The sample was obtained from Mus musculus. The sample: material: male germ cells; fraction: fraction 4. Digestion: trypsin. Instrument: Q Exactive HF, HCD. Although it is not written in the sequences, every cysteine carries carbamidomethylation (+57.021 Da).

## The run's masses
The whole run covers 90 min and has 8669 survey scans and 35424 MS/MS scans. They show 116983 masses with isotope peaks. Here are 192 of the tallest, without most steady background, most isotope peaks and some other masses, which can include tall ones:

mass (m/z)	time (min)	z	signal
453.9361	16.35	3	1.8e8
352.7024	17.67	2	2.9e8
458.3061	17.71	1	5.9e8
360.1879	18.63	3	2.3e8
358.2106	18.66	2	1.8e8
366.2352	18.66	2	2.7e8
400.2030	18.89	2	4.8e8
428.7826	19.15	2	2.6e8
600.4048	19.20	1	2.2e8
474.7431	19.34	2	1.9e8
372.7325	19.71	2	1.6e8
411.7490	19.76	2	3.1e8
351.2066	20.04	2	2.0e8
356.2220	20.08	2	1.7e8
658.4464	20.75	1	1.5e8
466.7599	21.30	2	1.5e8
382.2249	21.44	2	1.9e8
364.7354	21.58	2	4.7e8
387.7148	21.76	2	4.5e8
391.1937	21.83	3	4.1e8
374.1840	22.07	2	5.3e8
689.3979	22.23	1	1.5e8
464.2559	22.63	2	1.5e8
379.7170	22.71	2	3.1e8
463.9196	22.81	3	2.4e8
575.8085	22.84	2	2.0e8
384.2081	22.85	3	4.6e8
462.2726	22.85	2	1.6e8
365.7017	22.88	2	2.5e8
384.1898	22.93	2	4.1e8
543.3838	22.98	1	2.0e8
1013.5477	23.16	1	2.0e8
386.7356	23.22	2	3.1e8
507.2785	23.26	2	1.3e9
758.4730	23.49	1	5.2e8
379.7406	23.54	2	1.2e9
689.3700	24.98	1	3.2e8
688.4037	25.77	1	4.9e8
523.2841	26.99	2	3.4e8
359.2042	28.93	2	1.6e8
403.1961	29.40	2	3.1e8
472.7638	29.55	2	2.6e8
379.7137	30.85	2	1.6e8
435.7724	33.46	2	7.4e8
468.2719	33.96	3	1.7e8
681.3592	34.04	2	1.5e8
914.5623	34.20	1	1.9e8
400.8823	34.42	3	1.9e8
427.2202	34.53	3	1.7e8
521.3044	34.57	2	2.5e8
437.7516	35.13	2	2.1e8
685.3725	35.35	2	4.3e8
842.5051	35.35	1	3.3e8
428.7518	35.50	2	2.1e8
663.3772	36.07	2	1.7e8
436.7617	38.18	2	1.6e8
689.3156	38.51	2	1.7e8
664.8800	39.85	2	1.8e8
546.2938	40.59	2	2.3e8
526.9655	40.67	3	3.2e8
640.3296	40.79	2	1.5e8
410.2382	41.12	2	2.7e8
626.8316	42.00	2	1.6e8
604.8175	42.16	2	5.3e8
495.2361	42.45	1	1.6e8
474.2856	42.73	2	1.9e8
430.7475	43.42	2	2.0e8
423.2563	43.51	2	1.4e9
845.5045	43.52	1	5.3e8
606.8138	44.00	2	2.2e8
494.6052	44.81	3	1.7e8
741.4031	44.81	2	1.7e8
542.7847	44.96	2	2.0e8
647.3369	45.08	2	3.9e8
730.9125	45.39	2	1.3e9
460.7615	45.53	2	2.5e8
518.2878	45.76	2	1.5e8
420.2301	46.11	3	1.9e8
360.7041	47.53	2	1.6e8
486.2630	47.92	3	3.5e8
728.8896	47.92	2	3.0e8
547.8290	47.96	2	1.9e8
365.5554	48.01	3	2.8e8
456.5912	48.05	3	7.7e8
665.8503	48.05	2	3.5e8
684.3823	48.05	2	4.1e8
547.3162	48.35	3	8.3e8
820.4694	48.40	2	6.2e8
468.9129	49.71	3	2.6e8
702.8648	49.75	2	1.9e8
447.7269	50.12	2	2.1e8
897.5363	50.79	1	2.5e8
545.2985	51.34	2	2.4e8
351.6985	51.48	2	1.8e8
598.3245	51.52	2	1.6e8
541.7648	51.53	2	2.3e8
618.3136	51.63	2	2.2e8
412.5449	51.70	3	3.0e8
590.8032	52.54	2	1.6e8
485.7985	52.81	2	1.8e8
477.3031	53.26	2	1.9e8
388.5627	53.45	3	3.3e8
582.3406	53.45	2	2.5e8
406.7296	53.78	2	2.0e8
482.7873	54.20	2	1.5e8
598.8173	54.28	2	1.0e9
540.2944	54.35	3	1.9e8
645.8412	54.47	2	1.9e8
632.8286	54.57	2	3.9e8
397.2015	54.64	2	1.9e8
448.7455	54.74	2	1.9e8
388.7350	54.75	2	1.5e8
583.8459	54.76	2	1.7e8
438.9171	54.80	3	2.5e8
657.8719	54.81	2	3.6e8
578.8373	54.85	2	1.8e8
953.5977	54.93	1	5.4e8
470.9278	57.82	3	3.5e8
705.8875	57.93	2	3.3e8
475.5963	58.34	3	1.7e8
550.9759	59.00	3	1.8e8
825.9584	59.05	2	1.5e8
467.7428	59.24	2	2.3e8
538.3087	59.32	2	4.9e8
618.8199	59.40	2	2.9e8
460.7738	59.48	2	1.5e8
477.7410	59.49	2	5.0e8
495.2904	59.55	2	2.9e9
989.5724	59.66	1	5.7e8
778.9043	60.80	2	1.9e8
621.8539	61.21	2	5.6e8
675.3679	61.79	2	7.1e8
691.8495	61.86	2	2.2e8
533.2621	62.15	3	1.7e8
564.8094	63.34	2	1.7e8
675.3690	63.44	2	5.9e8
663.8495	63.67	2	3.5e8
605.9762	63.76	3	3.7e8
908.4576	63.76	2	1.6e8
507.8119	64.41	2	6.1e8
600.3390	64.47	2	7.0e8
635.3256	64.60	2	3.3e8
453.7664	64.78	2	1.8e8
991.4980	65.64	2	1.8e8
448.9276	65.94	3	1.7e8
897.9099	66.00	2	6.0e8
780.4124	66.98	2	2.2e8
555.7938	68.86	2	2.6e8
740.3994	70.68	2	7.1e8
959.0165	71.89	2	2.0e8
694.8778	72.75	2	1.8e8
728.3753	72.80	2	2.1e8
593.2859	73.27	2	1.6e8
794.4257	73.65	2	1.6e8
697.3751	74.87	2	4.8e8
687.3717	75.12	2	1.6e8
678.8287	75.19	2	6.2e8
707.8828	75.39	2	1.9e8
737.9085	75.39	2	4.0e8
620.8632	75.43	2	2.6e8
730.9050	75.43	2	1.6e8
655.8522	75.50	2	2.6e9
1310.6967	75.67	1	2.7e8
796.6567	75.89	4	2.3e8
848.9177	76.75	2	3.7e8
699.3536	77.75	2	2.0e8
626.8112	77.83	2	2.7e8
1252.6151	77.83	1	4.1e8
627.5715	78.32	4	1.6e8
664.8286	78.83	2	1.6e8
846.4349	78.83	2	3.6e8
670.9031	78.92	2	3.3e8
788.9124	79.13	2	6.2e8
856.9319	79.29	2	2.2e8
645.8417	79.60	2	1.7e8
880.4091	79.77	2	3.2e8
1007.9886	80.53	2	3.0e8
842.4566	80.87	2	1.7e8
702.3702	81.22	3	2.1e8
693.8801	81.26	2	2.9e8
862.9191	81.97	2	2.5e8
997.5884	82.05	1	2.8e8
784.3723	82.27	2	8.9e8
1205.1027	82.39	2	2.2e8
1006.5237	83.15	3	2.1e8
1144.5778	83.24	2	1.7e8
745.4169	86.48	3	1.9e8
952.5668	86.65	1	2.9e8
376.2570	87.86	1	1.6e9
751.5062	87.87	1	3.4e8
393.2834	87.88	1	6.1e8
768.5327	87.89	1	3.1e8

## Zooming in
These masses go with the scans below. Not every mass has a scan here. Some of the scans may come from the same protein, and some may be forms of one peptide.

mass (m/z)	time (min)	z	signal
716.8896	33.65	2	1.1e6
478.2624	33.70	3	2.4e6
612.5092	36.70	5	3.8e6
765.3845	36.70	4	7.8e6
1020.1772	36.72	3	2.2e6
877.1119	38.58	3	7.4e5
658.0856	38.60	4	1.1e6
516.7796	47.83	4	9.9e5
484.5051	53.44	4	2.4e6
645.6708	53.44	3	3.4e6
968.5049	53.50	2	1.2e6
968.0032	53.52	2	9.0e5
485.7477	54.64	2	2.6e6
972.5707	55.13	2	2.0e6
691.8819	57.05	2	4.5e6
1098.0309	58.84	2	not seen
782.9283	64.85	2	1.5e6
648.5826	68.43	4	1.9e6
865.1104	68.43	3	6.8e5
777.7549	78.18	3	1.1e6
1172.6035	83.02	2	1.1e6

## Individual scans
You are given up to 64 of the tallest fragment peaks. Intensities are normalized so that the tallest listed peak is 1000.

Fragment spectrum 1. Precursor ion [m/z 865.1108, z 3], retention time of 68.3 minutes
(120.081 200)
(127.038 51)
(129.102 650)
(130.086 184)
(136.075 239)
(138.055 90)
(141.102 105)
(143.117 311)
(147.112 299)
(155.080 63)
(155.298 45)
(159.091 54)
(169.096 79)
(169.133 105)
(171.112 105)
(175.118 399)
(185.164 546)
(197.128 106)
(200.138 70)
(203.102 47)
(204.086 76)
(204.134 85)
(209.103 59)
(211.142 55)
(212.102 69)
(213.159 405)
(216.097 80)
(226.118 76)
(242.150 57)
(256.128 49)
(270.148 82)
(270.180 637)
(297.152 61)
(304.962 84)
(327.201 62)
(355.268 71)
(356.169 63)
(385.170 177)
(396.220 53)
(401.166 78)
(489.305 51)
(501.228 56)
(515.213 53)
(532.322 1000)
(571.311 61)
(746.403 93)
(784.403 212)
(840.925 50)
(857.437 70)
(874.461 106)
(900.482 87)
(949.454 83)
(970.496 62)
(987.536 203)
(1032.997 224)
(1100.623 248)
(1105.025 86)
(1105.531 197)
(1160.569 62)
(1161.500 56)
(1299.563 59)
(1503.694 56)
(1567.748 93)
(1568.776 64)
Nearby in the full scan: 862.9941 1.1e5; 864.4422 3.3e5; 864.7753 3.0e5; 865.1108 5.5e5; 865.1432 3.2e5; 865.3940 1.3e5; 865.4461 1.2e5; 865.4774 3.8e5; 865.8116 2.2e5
Peak labels: 175.12 y1; 532.32 y4; 784.40 y6; 1567.75 y14; 840.93 y15++; 1033.00 y19++; 1105.03 y21++; 213.16 b2; 270.18 b3; 185.16 a2; 141.10 internal PA-CO; 143.12 internal LG-CO; 169.10 internal PA; 171.11 internal LG; 209.10 internal AH; 256.13 internal SPA; 385.17 internal PASE; 120.08 immonium F; 1105.53 y21++ iso1
Call: VLGIGSPASELSSSSINAHHDPFLR isolated at M+2 - very likely
Source protein: DmX-like protein 1 (Dmxl1, Q6PNC0)

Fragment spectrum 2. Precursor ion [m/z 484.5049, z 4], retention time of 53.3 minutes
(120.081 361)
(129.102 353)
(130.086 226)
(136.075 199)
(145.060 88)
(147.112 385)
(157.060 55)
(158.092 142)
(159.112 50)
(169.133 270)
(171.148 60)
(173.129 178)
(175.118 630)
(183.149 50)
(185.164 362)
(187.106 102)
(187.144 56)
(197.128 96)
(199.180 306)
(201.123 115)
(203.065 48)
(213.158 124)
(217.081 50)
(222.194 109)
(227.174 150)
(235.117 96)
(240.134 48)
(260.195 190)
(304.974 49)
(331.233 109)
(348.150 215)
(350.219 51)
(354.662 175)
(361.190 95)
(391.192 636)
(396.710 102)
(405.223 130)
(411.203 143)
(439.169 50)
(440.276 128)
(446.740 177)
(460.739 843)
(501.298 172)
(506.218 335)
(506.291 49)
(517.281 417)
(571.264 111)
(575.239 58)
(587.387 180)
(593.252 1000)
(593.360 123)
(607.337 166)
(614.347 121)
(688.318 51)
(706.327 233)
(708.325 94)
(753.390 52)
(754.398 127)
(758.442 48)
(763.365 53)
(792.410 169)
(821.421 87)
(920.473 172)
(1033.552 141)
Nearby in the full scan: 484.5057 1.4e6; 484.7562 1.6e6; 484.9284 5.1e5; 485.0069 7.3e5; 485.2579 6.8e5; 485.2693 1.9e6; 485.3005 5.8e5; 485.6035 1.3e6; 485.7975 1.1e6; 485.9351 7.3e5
Peak labels: 175.12 y1; 391.19 y3; 506.22 y4; 593.25 y5; 706.33 y6; 213.16 b2; 350.22 b3; 361.19 b6++; 792.41 b7; 396.71 b7++; 920.47 b8; 460.74 b8++; 1033.55 b9; 517.28 b9++; 158.09 y1-NH3; 575.24 y5-H2O; 688.32 y6-H2O; 185.16 a2; 169.13 internal PV-CO; 173.13 internal LS-CO; 197.13 internal PV; 201.12 internal LS; 203.07 internal SD; 217.08 internal SE; 120.08 immonium F
Call: VLHSFHAQLPVLSDSER - near certain
Source protein: Nuclear pore complex protein Nup88 (Nup88, Q8CEC0)

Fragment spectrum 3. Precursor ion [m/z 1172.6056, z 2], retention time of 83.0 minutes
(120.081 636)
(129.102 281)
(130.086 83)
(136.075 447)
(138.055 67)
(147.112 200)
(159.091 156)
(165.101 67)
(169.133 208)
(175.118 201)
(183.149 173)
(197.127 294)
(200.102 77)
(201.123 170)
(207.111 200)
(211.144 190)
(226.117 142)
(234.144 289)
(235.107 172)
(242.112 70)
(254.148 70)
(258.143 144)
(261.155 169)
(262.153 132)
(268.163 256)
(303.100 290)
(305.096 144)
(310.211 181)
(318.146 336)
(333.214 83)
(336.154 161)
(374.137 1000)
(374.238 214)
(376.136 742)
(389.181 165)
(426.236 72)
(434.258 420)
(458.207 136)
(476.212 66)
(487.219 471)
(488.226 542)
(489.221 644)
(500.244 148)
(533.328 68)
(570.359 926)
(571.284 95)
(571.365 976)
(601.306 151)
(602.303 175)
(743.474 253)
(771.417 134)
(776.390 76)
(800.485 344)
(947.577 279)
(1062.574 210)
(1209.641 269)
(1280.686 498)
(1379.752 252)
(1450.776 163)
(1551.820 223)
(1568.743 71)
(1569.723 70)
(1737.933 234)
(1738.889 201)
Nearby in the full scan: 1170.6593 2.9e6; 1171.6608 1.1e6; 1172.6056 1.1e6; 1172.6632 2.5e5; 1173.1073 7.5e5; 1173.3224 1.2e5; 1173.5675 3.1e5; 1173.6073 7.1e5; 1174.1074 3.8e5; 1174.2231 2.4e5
Peak labels: 147.11 y1; 234.14 y2; 333.21 y3; 434.26 y4; 533.33 y5; 743.47 y7; 800.49 y8; 1062.57 y10; 1209.64 y11; 1280.69 y12; 1379.75 y13; 1450.78 y14; 1551.82 y15; 235.11 b2; 336.15 b3; 129.10 y1-H2O; 130.09 y1-NH3; 318.15 b3-H2O; 389.18 b4-H2O; 476.21 b5-H2O; 207.11 a2; 258.14 internal SLG; 268.16 internal GPL; 310.21 internal PLV; 120.08 immonium F; 136.08 immonium Y
Call: AYTASLGETAVAFDFGPLVTVSK - near certain
Source protein: Nuclear pore complex protein Nup88 (Nup88, Q8CEC0)

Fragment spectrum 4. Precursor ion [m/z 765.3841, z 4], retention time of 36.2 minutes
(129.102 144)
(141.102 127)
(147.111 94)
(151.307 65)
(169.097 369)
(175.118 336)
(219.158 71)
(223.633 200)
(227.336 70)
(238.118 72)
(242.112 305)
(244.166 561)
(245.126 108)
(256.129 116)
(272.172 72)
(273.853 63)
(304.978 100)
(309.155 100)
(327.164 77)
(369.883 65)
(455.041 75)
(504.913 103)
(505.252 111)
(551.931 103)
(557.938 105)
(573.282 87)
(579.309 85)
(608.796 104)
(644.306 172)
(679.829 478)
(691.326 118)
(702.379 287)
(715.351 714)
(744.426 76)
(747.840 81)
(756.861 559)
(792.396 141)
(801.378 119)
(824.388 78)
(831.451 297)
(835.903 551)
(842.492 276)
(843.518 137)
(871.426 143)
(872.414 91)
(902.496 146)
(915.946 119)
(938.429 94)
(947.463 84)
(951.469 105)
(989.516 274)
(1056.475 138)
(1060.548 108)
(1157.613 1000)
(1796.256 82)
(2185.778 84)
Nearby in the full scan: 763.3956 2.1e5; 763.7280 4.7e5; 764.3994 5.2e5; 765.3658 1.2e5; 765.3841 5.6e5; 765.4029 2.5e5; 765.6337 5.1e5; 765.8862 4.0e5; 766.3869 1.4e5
Peak labels: 147.11 y1; 244.17 y2; 744.43 y8; 831.45 y9; 902.50 y10; 989.52 y11; 1060.55 y12; 1157.61 y13; 579.31 y13++; 573.28 b11++; 608.80 b12++; 644.31 b13++; 679.83 b14++; 715.35 b15++; 801.38 b17++; 915.95 b20++; 951.47 b21++; 129.10 y1-H2O; 756.86 b16-H2O++; 792.40 b17-H2O++; 835.90 b18-H2O++; 871.43 b19-H2O++; 141.10 internal AP-CO; 169.10 internal AP; 238.12 internal PAS-H2O; 256.13 internal PAS; 327.16 internal APAS
Call: EGSRPSHHGVTAAAATASAAAPASASTASGALPK - very likely
Source protein: a variant or close relative of Uncharacterized protein (8030474K03Rik, Q8BZY1)

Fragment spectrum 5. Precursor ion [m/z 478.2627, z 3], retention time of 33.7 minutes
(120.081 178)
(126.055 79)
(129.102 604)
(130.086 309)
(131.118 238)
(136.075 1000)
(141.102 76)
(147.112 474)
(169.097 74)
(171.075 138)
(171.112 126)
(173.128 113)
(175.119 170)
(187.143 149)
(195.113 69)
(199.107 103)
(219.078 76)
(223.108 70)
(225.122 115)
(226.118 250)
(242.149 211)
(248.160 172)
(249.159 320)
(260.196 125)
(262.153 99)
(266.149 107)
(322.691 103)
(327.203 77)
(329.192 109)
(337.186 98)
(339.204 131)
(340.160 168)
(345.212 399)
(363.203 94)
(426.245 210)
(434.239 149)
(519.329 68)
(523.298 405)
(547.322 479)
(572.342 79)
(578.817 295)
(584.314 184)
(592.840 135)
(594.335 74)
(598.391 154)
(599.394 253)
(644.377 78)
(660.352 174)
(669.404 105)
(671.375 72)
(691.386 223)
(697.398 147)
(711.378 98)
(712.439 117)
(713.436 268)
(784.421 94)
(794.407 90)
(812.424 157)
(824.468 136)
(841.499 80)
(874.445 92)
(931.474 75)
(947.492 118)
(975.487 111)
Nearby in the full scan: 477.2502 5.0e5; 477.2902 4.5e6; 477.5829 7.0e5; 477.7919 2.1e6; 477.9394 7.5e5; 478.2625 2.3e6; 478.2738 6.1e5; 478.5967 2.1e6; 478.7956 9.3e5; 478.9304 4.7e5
Peak labels: 147.11 y1; 248.16 y2; 345.21 y3; 671.38 y6; 578.82 y10++; 660.35 y11++; 129.10 y1-H2O; 130.09 y1-NH3; 327.20 y3-H2O; 584.31 b10-H2O++; 249.16 a2; 136.08 immonium Y
Call: IYSLREPQTPTK - very likely
Source protein: Nuclear pore complex protein Nup88 (Nup88, Q8CEC0)
Likely interfering peptide: LPPPAAPPPAPPPGR [z=3] - 175.12 y1; 329.19 y3; 426.25 y4; 523.30 y5; 547.32 b6; 594.34 y6; 644.38 b7; 691.39 y7

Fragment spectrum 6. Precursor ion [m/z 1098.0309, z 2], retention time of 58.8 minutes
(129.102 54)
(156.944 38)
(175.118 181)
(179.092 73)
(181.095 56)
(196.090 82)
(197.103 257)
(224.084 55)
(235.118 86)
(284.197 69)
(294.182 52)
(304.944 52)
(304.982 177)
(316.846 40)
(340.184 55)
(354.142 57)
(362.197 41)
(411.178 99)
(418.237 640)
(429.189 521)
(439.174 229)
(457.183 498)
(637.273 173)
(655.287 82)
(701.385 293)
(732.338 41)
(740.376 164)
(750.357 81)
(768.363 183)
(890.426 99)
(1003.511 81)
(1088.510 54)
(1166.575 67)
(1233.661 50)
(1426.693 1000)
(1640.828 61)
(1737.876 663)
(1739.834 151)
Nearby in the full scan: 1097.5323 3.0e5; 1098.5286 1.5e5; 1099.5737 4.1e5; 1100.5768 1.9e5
Peak labels: 175.12 y1; 418.24 y4; 890.43 y9; 1003.51 y10; 1166.58 y11; 1426.69 y13; 1640.83 y15; 1737.88 y16; 457.18 b4; 655.29 b6; 768.36 b7; 439.17 b4-H2O; 637.27 b6-H2O; 750.36 b7-H2O; 429.19 a4; 740.38 a7; 1088.51 p-H2O++; 235.12 internal HP
Call: MTSHPTLPYYLTGAQDGSVR isolated at M+1 - very likely
Source protein: DmX-like protein 1 (Dmxl1, Q6PNC0)

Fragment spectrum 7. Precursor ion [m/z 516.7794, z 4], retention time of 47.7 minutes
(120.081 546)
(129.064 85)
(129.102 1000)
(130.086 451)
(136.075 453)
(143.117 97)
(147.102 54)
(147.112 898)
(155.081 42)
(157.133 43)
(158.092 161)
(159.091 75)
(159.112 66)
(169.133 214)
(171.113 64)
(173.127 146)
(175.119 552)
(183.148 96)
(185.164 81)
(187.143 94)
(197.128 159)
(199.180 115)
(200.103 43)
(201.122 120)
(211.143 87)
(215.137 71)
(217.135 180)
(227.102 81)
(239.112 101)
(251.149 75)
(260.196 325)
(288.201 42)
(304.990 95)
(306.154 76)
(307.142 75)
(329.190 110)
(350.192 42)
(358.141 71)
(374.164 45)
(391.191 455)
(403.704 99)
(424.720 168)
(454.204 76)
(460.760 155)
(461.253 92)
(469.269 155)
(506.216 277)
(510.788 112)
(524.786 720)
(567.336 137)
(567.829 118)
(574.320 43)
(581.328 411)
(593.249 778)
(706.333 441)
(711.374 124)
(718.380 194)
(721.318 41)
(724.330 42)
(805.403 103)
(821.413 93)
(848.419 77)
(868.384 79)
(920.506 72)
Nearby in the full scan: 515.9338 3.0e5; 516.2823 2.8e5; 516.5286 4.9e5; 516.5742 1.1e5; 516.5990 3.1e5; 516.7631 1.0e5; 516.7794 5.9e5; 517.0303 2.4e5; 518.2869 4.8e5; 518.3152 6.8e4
Peak labels: 175.12 y1; 391.19 y3; 506.22 y4; 593.25 y5; 706.33 y6; 805.40 y7; 920.51 b8; 460.76 b8++; 524.79 b9++; 350.19 b9+++; 581.33 b10++; 158.09 y1-NH3; 374.16 y3-NH3; 211.14 b2-NH3; 120.08 immonium F
Call: KVLHSFHAQLPVLSDSER isolated at M+1 - near certain
Source protein: Nuclear pore complex protein Nup88 (Nup88, Q8CEC0)

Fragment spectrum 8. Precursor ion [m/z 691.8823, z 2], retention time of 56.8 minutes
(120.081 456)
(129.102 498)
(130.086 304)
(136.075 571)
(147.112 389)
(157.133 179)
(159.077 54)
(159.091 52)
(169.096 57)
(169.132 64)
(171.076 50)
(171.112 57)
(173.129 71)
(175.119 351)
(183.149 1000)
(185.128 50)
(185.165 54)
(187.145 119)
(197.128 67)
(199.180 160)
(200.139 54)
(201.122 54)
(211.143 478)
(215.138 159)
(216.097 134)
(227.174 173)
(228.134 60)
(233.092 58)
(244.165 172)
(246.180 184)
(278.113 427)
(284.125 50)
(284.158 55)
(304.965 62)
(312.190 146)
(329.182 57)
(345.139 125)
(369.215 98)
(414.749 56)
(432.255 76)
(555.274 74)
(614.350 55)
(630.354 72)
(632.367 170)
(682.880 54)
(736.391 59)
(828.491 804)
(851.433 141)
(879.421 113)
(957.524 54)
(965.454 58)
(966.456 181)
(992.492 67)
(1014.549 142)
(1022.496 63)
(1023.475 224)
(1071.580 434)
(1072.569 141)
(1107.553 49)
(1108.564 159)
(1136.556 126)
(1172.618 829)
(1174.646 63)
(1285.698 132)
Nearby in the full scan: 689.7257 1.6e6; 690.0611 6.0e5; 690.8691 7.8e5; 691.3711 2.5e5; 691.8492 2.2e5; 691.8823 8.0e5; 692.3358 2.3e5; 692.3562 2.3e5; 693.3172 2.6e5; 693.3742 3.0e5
Peak labels: 175.12 y1; 432.26 y4; 632.37 y6; 828.49 y8; 414.75 y8++; 957.52 y9; 1014.55 y10; 1071.58 y11; 1172.62 y12; 1285.70 y13; 211.14 b2; 312.19 b3; 369.22 b4; 555.27 b6; 614.35 y6-H2O; 183.15 a2; 682.88 p-H2O++; 159.08 internal TG; 169.13 internal PV-CO; 171.11 internal LG; 173.13 internal SL-CO; 187.15 internal LT-CO; 197.13 internal PV; 201.12 internal SL; 215.14 internal LT; 216.10 internal TGG; 284.13 internal GEP; 284.16 internal PVS; 329.18 internal LTGG; 345.14 internal TGGE
Call: PLTGGEPVSLGSLR - near certain
Source protein: Glutathione peroxidase 1 (Gpx1, P11352)

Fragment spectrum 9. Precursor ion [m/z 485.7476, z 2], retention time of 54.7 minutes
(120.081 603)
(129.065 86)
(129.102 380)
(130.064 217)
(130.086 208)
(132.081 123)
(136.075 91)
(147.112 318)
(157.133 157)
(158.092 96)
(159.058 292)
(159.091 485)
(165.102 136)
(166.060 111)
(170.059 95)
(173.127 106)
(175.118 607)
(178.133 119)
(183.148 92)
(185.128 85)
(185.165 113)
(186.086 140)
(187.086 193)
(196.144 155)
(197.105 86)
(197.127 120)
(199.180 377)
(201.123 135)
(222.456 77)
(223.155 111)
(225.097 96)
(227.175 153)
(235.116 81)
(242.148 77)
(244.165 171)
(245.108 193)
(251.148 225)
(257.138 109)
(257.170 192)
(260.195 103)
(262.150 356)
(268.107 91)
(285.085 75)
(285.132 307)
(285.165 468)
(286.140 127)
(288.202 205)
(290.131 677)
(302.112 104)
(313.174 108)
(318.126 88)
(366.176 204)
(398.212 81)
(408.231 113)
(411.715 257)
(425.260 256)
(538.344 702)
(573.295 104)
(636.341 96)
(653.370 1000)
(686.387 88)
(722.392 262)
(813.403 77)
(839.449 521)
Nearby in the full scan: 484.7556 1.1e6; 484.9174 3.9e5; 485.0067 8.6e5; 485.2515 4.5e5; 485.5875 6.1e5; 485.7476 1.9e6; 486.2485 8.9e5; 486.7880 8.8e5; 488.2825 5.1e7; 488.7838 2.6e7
Peak labels: 175.12 y1; 288.20 y2; 425.26 y3; 538.34 y4; 653.37 y5; 839.45 y6; 318.13 b2; 158.09 y1-NH3; 408.23 y3-NH3; 636.34 y5-NH3; 411.72 y6-NH3++; 290.13 a2; 366.18 internal DLH; 159.09 immonium W
Call: MWDLHLR - near certain
Source protein: DmX-like protein 1 (Dmxl1, Q6PNC0)

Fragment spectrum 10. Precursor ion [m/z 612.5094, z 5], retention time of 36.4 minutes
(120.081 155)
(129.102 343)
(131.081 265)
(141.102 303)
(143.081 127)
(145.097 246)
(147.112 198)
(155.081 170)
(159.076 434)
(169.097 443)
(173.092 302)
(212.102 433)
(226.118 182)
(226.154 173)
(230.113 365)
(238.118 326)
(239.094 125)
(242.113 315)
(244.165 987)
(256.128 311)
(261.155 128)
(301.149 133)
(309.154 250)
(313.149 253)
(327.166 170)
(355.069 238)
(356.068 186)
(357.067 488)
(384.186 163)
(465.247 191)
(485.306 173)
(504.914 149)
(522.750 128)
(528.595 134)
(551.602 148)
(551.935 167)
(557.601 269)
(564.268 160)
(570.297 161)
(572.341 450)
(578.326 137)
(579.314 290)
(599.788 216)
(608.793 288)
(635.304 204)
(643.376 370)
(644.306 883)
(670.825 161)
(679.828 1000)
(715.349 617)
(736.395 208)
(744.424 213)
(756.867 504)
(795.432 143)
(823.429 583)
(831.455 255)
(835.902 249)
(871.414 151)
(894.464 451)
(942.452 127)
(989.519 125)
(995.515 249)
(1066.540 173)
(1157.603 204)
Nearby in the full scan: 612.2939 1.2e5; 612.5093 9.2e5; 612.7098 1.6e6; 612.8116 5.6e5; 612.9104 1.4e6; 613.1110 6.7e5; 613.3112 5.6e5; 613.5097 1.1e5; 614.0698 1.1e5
Same neutral mass as scan 4, in a different charge state and at about the same time. The peaks in common include scan 4's b15++, y1, y2, y8, y9, y11, y13 and y13++.
Peak labels: 147.11 y1; 244.17 y2; 485.31 y5; 572.34 y6; 643.38 y7; 744.42 y8; 831.46 y9; 989.52 y11; 1157.60 y13; 579.31 y13++; 522.75 b10++; 608.79 b12++; 644.31 b13++; 679.83 b14++; 715.35 b15++; 129.10 y1-H2O; 226.15 y2-H2O; 564.27 b11-H2O++; 599.79 b12-H2O++; 635.30 b13-H2O++; 670.83 b14-H2O++; 756.87 b16-H2O++; 835.90 b18-H2O++; 871.41 b19-H2O++; 942.45 b21-H2O++; 159.08 a2; 141.10 internal AP-CO; 143.08 internal AA; 145.10 internal TA-CO; 155.08 internal TA-H2O; 169.10 internal AP; 173.09 internal TA; 212.10 internal ASA-H2O; 230.11 internal ASA; 238.12 internal PAS-H2O; 256.13 internal PAS; 301.15 internal ASAA; 327.17 internal APAS
Call: EGSRPSHHGVTAAAATASAAAPASASTASGALPK - very likely
Source protein: a variant or close relative of Uncharacterized protein (8030474K03Rik, Q8BZY1)

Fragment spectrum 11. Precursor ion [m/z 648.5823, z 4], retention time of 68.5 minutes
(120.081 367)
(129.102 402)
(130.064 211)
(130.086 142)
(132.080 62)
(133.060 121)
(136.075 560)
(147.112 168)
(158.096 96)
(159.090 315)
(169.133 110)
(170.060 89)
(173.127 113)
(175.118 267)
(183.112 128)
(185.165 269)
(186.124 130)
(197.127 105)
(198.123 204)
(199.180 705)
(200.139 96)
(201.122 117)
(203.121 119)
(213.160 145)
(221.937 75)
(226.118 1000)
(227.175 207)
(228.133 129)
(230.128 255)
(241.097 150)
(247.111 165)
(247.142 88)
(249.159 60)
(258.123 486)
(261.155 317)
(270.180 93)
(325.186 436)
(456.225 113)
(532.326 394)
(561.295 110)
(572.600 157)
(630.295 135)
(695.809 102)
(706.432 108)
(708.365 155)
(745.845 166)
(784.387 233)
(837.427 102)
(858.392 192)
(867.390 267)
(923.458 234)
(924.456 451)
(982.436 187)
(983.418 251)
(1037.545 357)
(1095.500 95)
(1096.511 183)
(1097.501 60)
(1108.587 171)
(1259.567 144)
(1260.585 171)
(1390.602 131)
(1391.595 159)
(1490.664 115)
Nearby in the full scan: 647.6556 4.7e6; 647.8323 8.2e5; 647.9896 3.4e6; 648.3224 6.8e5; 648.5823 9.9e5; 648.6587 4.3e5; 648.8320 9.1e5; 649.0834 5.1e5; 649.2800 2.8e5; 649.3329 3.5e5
Peak labels: 175.12 y1; 532.33 y4; 784.39 y14++; 213.16 b2; 270.18 b3; 1096.51 y21-NH3++; 185.17 a2; 120.08 immonium F
Call: VLGIGSPASELSSSSINAHHDPFLR - toss-up
Source protein: DmX-like protein 1 (Dmxl1, Q6PNC0), if the peptide is right

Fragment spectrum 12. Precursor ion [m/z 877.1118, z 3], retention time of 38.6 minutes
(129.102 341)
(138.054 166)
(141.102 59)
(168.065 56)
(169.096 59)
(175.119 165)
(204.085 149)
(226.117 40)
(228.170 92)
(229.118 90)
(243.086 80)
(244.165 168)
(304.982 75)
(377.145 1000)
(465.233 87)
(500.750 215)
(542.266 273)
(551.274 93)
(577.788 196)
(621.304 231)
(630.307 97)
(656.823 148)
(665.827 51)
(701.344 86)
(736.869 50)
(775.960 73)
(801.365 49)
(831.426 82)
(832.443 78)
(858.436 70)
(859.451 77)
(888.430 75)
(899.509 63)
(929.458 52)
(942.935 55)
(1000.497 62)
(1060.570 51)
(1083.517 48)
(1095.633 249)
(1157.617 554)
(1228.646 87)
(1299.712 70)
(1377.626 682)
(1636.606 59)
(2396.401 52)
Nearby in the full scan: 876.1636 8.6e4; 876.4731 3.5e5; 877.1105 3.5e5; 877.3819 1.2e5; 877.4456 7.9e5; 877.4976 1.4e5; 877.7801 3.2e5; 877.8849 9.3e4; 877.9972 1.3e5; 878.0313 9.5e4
Relative to scan 4, the neutral mass is about 429.19 Da lighter. Shared peaks include scan 4's y2, y12 and y13. Shifted by that mass, divided by the ion's charge: that scan's b14++ to 465.23 (b10++ here), b15++ to 500.75 (b11++ here), b20++ to 701.34 (b16++ here), b21++ to 736.87 (b17++ here).
Peak labels: 244.17 y2; 1060.57 y12; 1157.62 y13; 1228.65 y14; 929.46 b10; 465.23 b10++; 1000.50 b11; 500.75 b11++; 551.27 b12++; 630.31 b14++; 665.83 b15++; 701.34 b16++; 736.87 b17++; 129.10 y1-H2O; 1083.52 b12-H2O; 542.27 b12-H2O++; 577.79 b13-H2O++; 621.30 b14-H2O++; 656.82 b15-H2O++; 141.10 internal AP-CO; 169.10 internal AP
Call: PSHHGVTAAAATASAAAPASASTASGALPK - very likely
Source protein: Uncharacterized protein (8030474K03Rik, Q8BZY1)

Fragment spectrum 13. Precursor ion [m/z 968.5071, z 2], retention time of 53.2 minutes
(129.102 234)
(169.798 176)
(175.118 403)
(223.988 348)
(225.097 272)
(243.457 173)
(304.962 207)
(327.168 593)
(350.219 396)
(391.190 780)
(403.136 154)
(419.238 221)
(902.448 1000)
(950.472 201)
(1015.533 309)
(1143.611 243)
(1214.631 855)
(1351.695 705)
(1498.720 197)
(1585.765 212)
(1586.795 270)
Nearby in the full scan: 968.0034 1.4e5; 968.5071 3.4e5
Peak labels: 175.12 y1; 391.19 y3; 902.45 y8; 1015.53 y9; 1143.61 y10; 1214.63 y11; 1351.70 y12; 1585.77 y14; 350.22 b3; 419.24 b4-H2O; 225.10 internal HS
Call: VLHSFHAQLPVLSDSER isolated at M+1 - near certain
Source protein: Nuclear pore complex protein Nup88 (Nup88, Q8CEC0)

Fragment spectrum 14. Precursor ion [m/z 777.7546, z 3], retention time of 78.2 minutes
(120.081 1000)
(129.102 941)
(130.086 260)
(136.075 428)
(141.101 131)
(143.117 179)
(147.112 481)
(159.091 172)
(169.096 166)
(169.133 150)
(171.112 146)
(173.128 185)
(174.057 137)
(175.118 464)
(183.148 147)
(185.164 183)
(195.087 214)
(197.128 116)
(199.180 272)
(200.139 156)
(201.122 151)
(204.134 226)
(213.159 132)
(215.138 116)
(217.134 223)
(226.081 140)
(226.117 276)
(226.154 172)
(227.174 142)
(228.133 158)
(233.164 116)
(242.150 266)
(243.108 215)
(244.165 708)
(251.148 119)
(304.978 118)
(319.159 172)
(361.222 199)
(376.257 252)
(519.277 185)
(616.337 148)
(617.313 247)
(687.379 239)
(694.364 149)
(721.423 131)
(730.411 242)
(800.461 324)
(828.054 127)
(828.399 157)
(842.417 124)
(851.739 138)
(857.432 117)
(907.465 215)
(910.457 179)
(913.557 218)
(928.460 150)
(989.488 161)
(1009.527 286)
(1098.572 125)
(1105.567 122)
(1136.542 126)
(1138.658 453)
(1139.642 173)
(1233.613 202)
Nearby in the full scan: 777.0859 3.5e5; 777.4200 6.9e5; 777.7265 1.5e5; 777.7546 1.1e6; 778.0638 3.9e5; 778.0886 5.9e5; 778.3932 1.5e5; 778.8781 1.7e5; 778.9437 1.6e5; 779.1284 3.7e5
Peak labels: 147.11 y1; 617.31 y5; 730.41 y6; 721.42 b6; 361.22 b6++; 129.10 y1-H2O; 130.09 y1-NH3; 120.08 immonium F
Call: KTQLLHVFQEDFILNNLEK isolated at M+2 - toss-up
Source protein: DmX-like protein 1 (Dmxl1, Q6PNC0), if the peptide is right

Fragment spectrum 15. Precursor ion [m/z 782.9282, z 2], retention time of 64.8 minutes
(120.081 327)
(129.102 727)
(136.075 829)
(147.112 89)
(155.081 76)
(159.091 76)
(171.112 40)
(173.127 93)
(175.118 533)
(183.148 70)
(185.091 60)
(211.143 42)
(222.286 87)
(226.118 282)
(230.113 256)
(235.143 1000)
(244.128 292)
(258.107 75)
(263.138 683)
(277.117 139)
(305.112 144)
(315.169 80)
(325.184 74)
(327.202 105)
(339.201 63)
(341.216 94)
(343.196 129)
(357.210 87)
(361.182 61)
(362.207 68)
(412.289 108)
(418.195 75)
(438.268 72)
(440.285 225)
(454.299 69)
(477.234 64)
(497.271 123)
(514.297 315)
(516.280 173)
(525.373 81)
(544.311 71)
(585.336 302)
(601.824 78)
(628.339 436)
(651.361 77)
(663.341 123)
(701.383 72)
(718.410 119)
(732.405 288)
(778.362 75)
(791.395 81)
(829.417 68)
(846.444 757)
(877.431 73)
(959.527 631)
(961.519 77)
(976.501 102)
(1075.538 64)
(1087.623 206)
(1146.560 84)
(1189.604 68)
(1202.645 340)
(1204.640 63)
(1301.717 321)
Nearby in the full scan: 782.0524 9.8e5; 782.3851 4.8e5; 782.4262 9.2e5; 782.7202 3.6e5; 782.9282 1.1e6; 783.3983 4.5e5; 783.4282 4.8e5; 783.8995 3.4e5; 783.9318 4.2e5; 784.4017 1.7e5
Peak labels: 175.12 y1; 514.30 y4; 585.34 y5; 732.41 y6; 846.44 y7; 959.53 y8; 1087.62 y9; 544.31 y9++; 1202.65 y10; 601.82 y10++; 1301.72 y11; 651.36 y11++; 263.14 b2; 362.21 b3; 477.23 b4; 718.41 b6; 497.27 y4-NH3; 829.42 y7-NH3; 701.38 b6-NH3; 961.52 b8-H2O; 235.14 a2; 183.15 internal PL-CO; 211.14 internal PL; 244.13 internal DK; 343.20 internal VDK; 357.21 internal DKL; 120.08 immonium F; 136.08 immonium Y
Call: YVVDKLNFAPLER isolated at M+1 - near certain
Source protein: Nardilysin (Nrdc, Q8BHG1)

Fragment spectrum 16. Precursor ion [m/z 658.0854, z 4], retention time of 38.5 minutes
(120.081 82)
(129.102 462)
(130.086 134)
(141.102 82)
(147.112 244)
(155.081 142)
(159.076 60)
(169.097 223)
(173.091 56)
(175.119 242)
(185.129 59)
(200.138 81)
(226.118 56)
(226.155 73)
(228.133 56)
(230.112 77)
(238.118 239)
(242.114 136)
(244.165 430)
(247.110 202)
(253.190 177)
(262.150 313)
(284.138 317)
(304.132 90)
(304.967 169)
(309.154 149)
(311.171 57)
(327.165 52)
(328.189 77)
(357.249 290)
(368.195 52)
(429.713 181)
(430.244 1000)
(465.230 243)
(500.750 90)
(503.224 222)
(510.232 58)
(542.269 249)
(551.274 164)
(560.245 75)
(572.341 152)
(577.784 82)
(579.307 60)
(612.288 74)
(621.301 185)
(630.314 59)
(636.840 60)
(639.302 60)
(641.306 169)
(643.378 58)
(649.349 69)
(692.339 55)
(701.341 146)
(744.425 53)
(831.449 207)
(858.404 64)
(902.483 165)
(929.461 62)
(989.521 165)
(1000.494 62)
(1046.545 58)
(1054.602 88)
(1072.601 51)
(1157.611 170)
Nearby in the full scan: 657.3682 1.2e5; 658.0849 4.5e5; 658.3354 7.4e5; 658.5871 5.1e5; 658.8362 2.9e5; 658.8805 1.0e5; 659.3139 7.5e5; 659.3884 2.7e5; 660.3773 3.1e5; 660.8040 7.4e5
The same neutral mass as scan 12, in a different charge state and at about the same time. The peaks in common include that scan's b10++, b11, b11++, b12++, b14++, b16++, y2 and y13.
Peak labels: 147.11 y1; 244.17 y2; 357.25 y3; 572.34 y6; 643.38 y7; 744.43 y8; 831.45 y9; 902.48 y10; 989.52 y11; 1157.61 y13; 579.31 y13++; 230.11 b4++; 429.71 b9++; 929.46 b10; 465.23 b10++; 1000.49 b11; 500.75 b11++; 551.27 b12++; 630.31 b14++; 701.34 b16++; 129.10 y1-H2O; 130.09 y1-NH3; 226.16 y2-H2O; 542.27 b12-H2O++; 577.78 b13-H2O++; 621.30 b14-H2O++; 692.34 b16-H2O++; 311.17 internal AAAP; 327.17 internal APAS
Call: PSHHGVTAAAATASAAAPASASTASGALPK - near certain
Source protein: Uncharacterized protein (8030474K03Rik, Q8BZY1)

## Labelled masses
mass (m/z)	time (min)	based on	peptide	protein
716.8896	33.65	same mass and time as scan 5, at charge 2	IYSLREPQTPTK	Nup88
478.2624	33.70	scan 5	IYSLREPQTPTK	Nup88
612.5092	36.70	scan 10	EGSRPSHHGVTAAAATASAAAPASASTASGALPK	a variant or close relative of Uncharacterized protein (Q8BZY1)
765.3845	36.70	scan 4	EGSRPSHHGVTAAAATASAAAPASASTASGALPK	a variant or close relative of Uncharacterized protein (Q8BZY1)
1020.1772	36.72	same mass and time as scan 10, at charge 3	EGSRPSHHGVTAAAATASAAAPASASTASGALPK	a variant or close relative of Uncharacterized protein (Q8BZY1)
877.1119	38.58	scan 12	PSHHGVTAAAATASAAAPASASTASGALPK	Uncharacterized protein (Q8BZY1)
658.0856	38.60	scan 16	PSHHGVTAAAATASAAAPASASTASGALPK	Uncharacterized protein (Q8BZY1)
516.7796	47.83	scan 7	KVLHSFHAQLPVLSDSER isolated at M+1	Nup88
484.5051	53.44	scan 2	VLHSFHAQLPVLSDSER	Nup88
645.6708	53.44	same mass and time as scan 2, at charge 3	VLHSFHAQLPVLSDSER	Nup88
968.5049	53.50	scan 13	VLHSFHAQLPVLSDSER isolated at M+1	Nup88
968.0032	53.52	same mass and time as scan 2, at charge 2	VLHSFHAQLPVLSDSER	Nup88
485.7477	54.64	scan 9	MWDLHLR	Dmxl1
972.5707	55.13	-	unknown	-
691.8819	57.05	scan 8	PLTGGEPVSLGSLR	Gpx1
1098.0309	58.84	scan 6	MTSHPTLPYYLTGAQDGSVR isolated at M+1	Dmxl1
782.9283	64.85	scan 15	YVVDKLNFAPLER isolated at M+1	Nrdc
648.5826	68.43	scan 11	VLGIGSPASELSSSSINAHHDPFLR (uncertain)	Dmxl1, if the peptide is right
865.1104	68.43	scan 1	VLGIGSPASELSSSSINAHHDPFLR isolated at M+2	Dmxl1
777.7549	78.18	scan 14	KTQLLHVFQEDFILNNLEK isolated at M+2 (uncertain)	Dmxl1, if the peptide is right
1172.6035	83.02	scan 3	AYTASLGETAVAFDFGPLVTVSK	Nup88

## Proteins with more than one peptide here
- Scans 1, 6 and 9: 3 peptides of DmX-like protein 1 (Dmxl1, Q6PNC0). These scans cover residues 882-888, 1747-1771 and 2736-2755 of its 3013 residues. Scans 11 and 14 may belong here too.
- Scans 2, 3, 5, 7 and 13: 4 peptides of Nuclear pore complex protein Nup88 (Nup88, Q8CEC0). These scans cover residues 201-212, 231-253 and 654-671 of its 753 residues.
- Scans 4, 10, 12 and 16: 2 peptides of Uncharacterized protein (8030474K03Rik, Q8BZY1) or of its close relatives.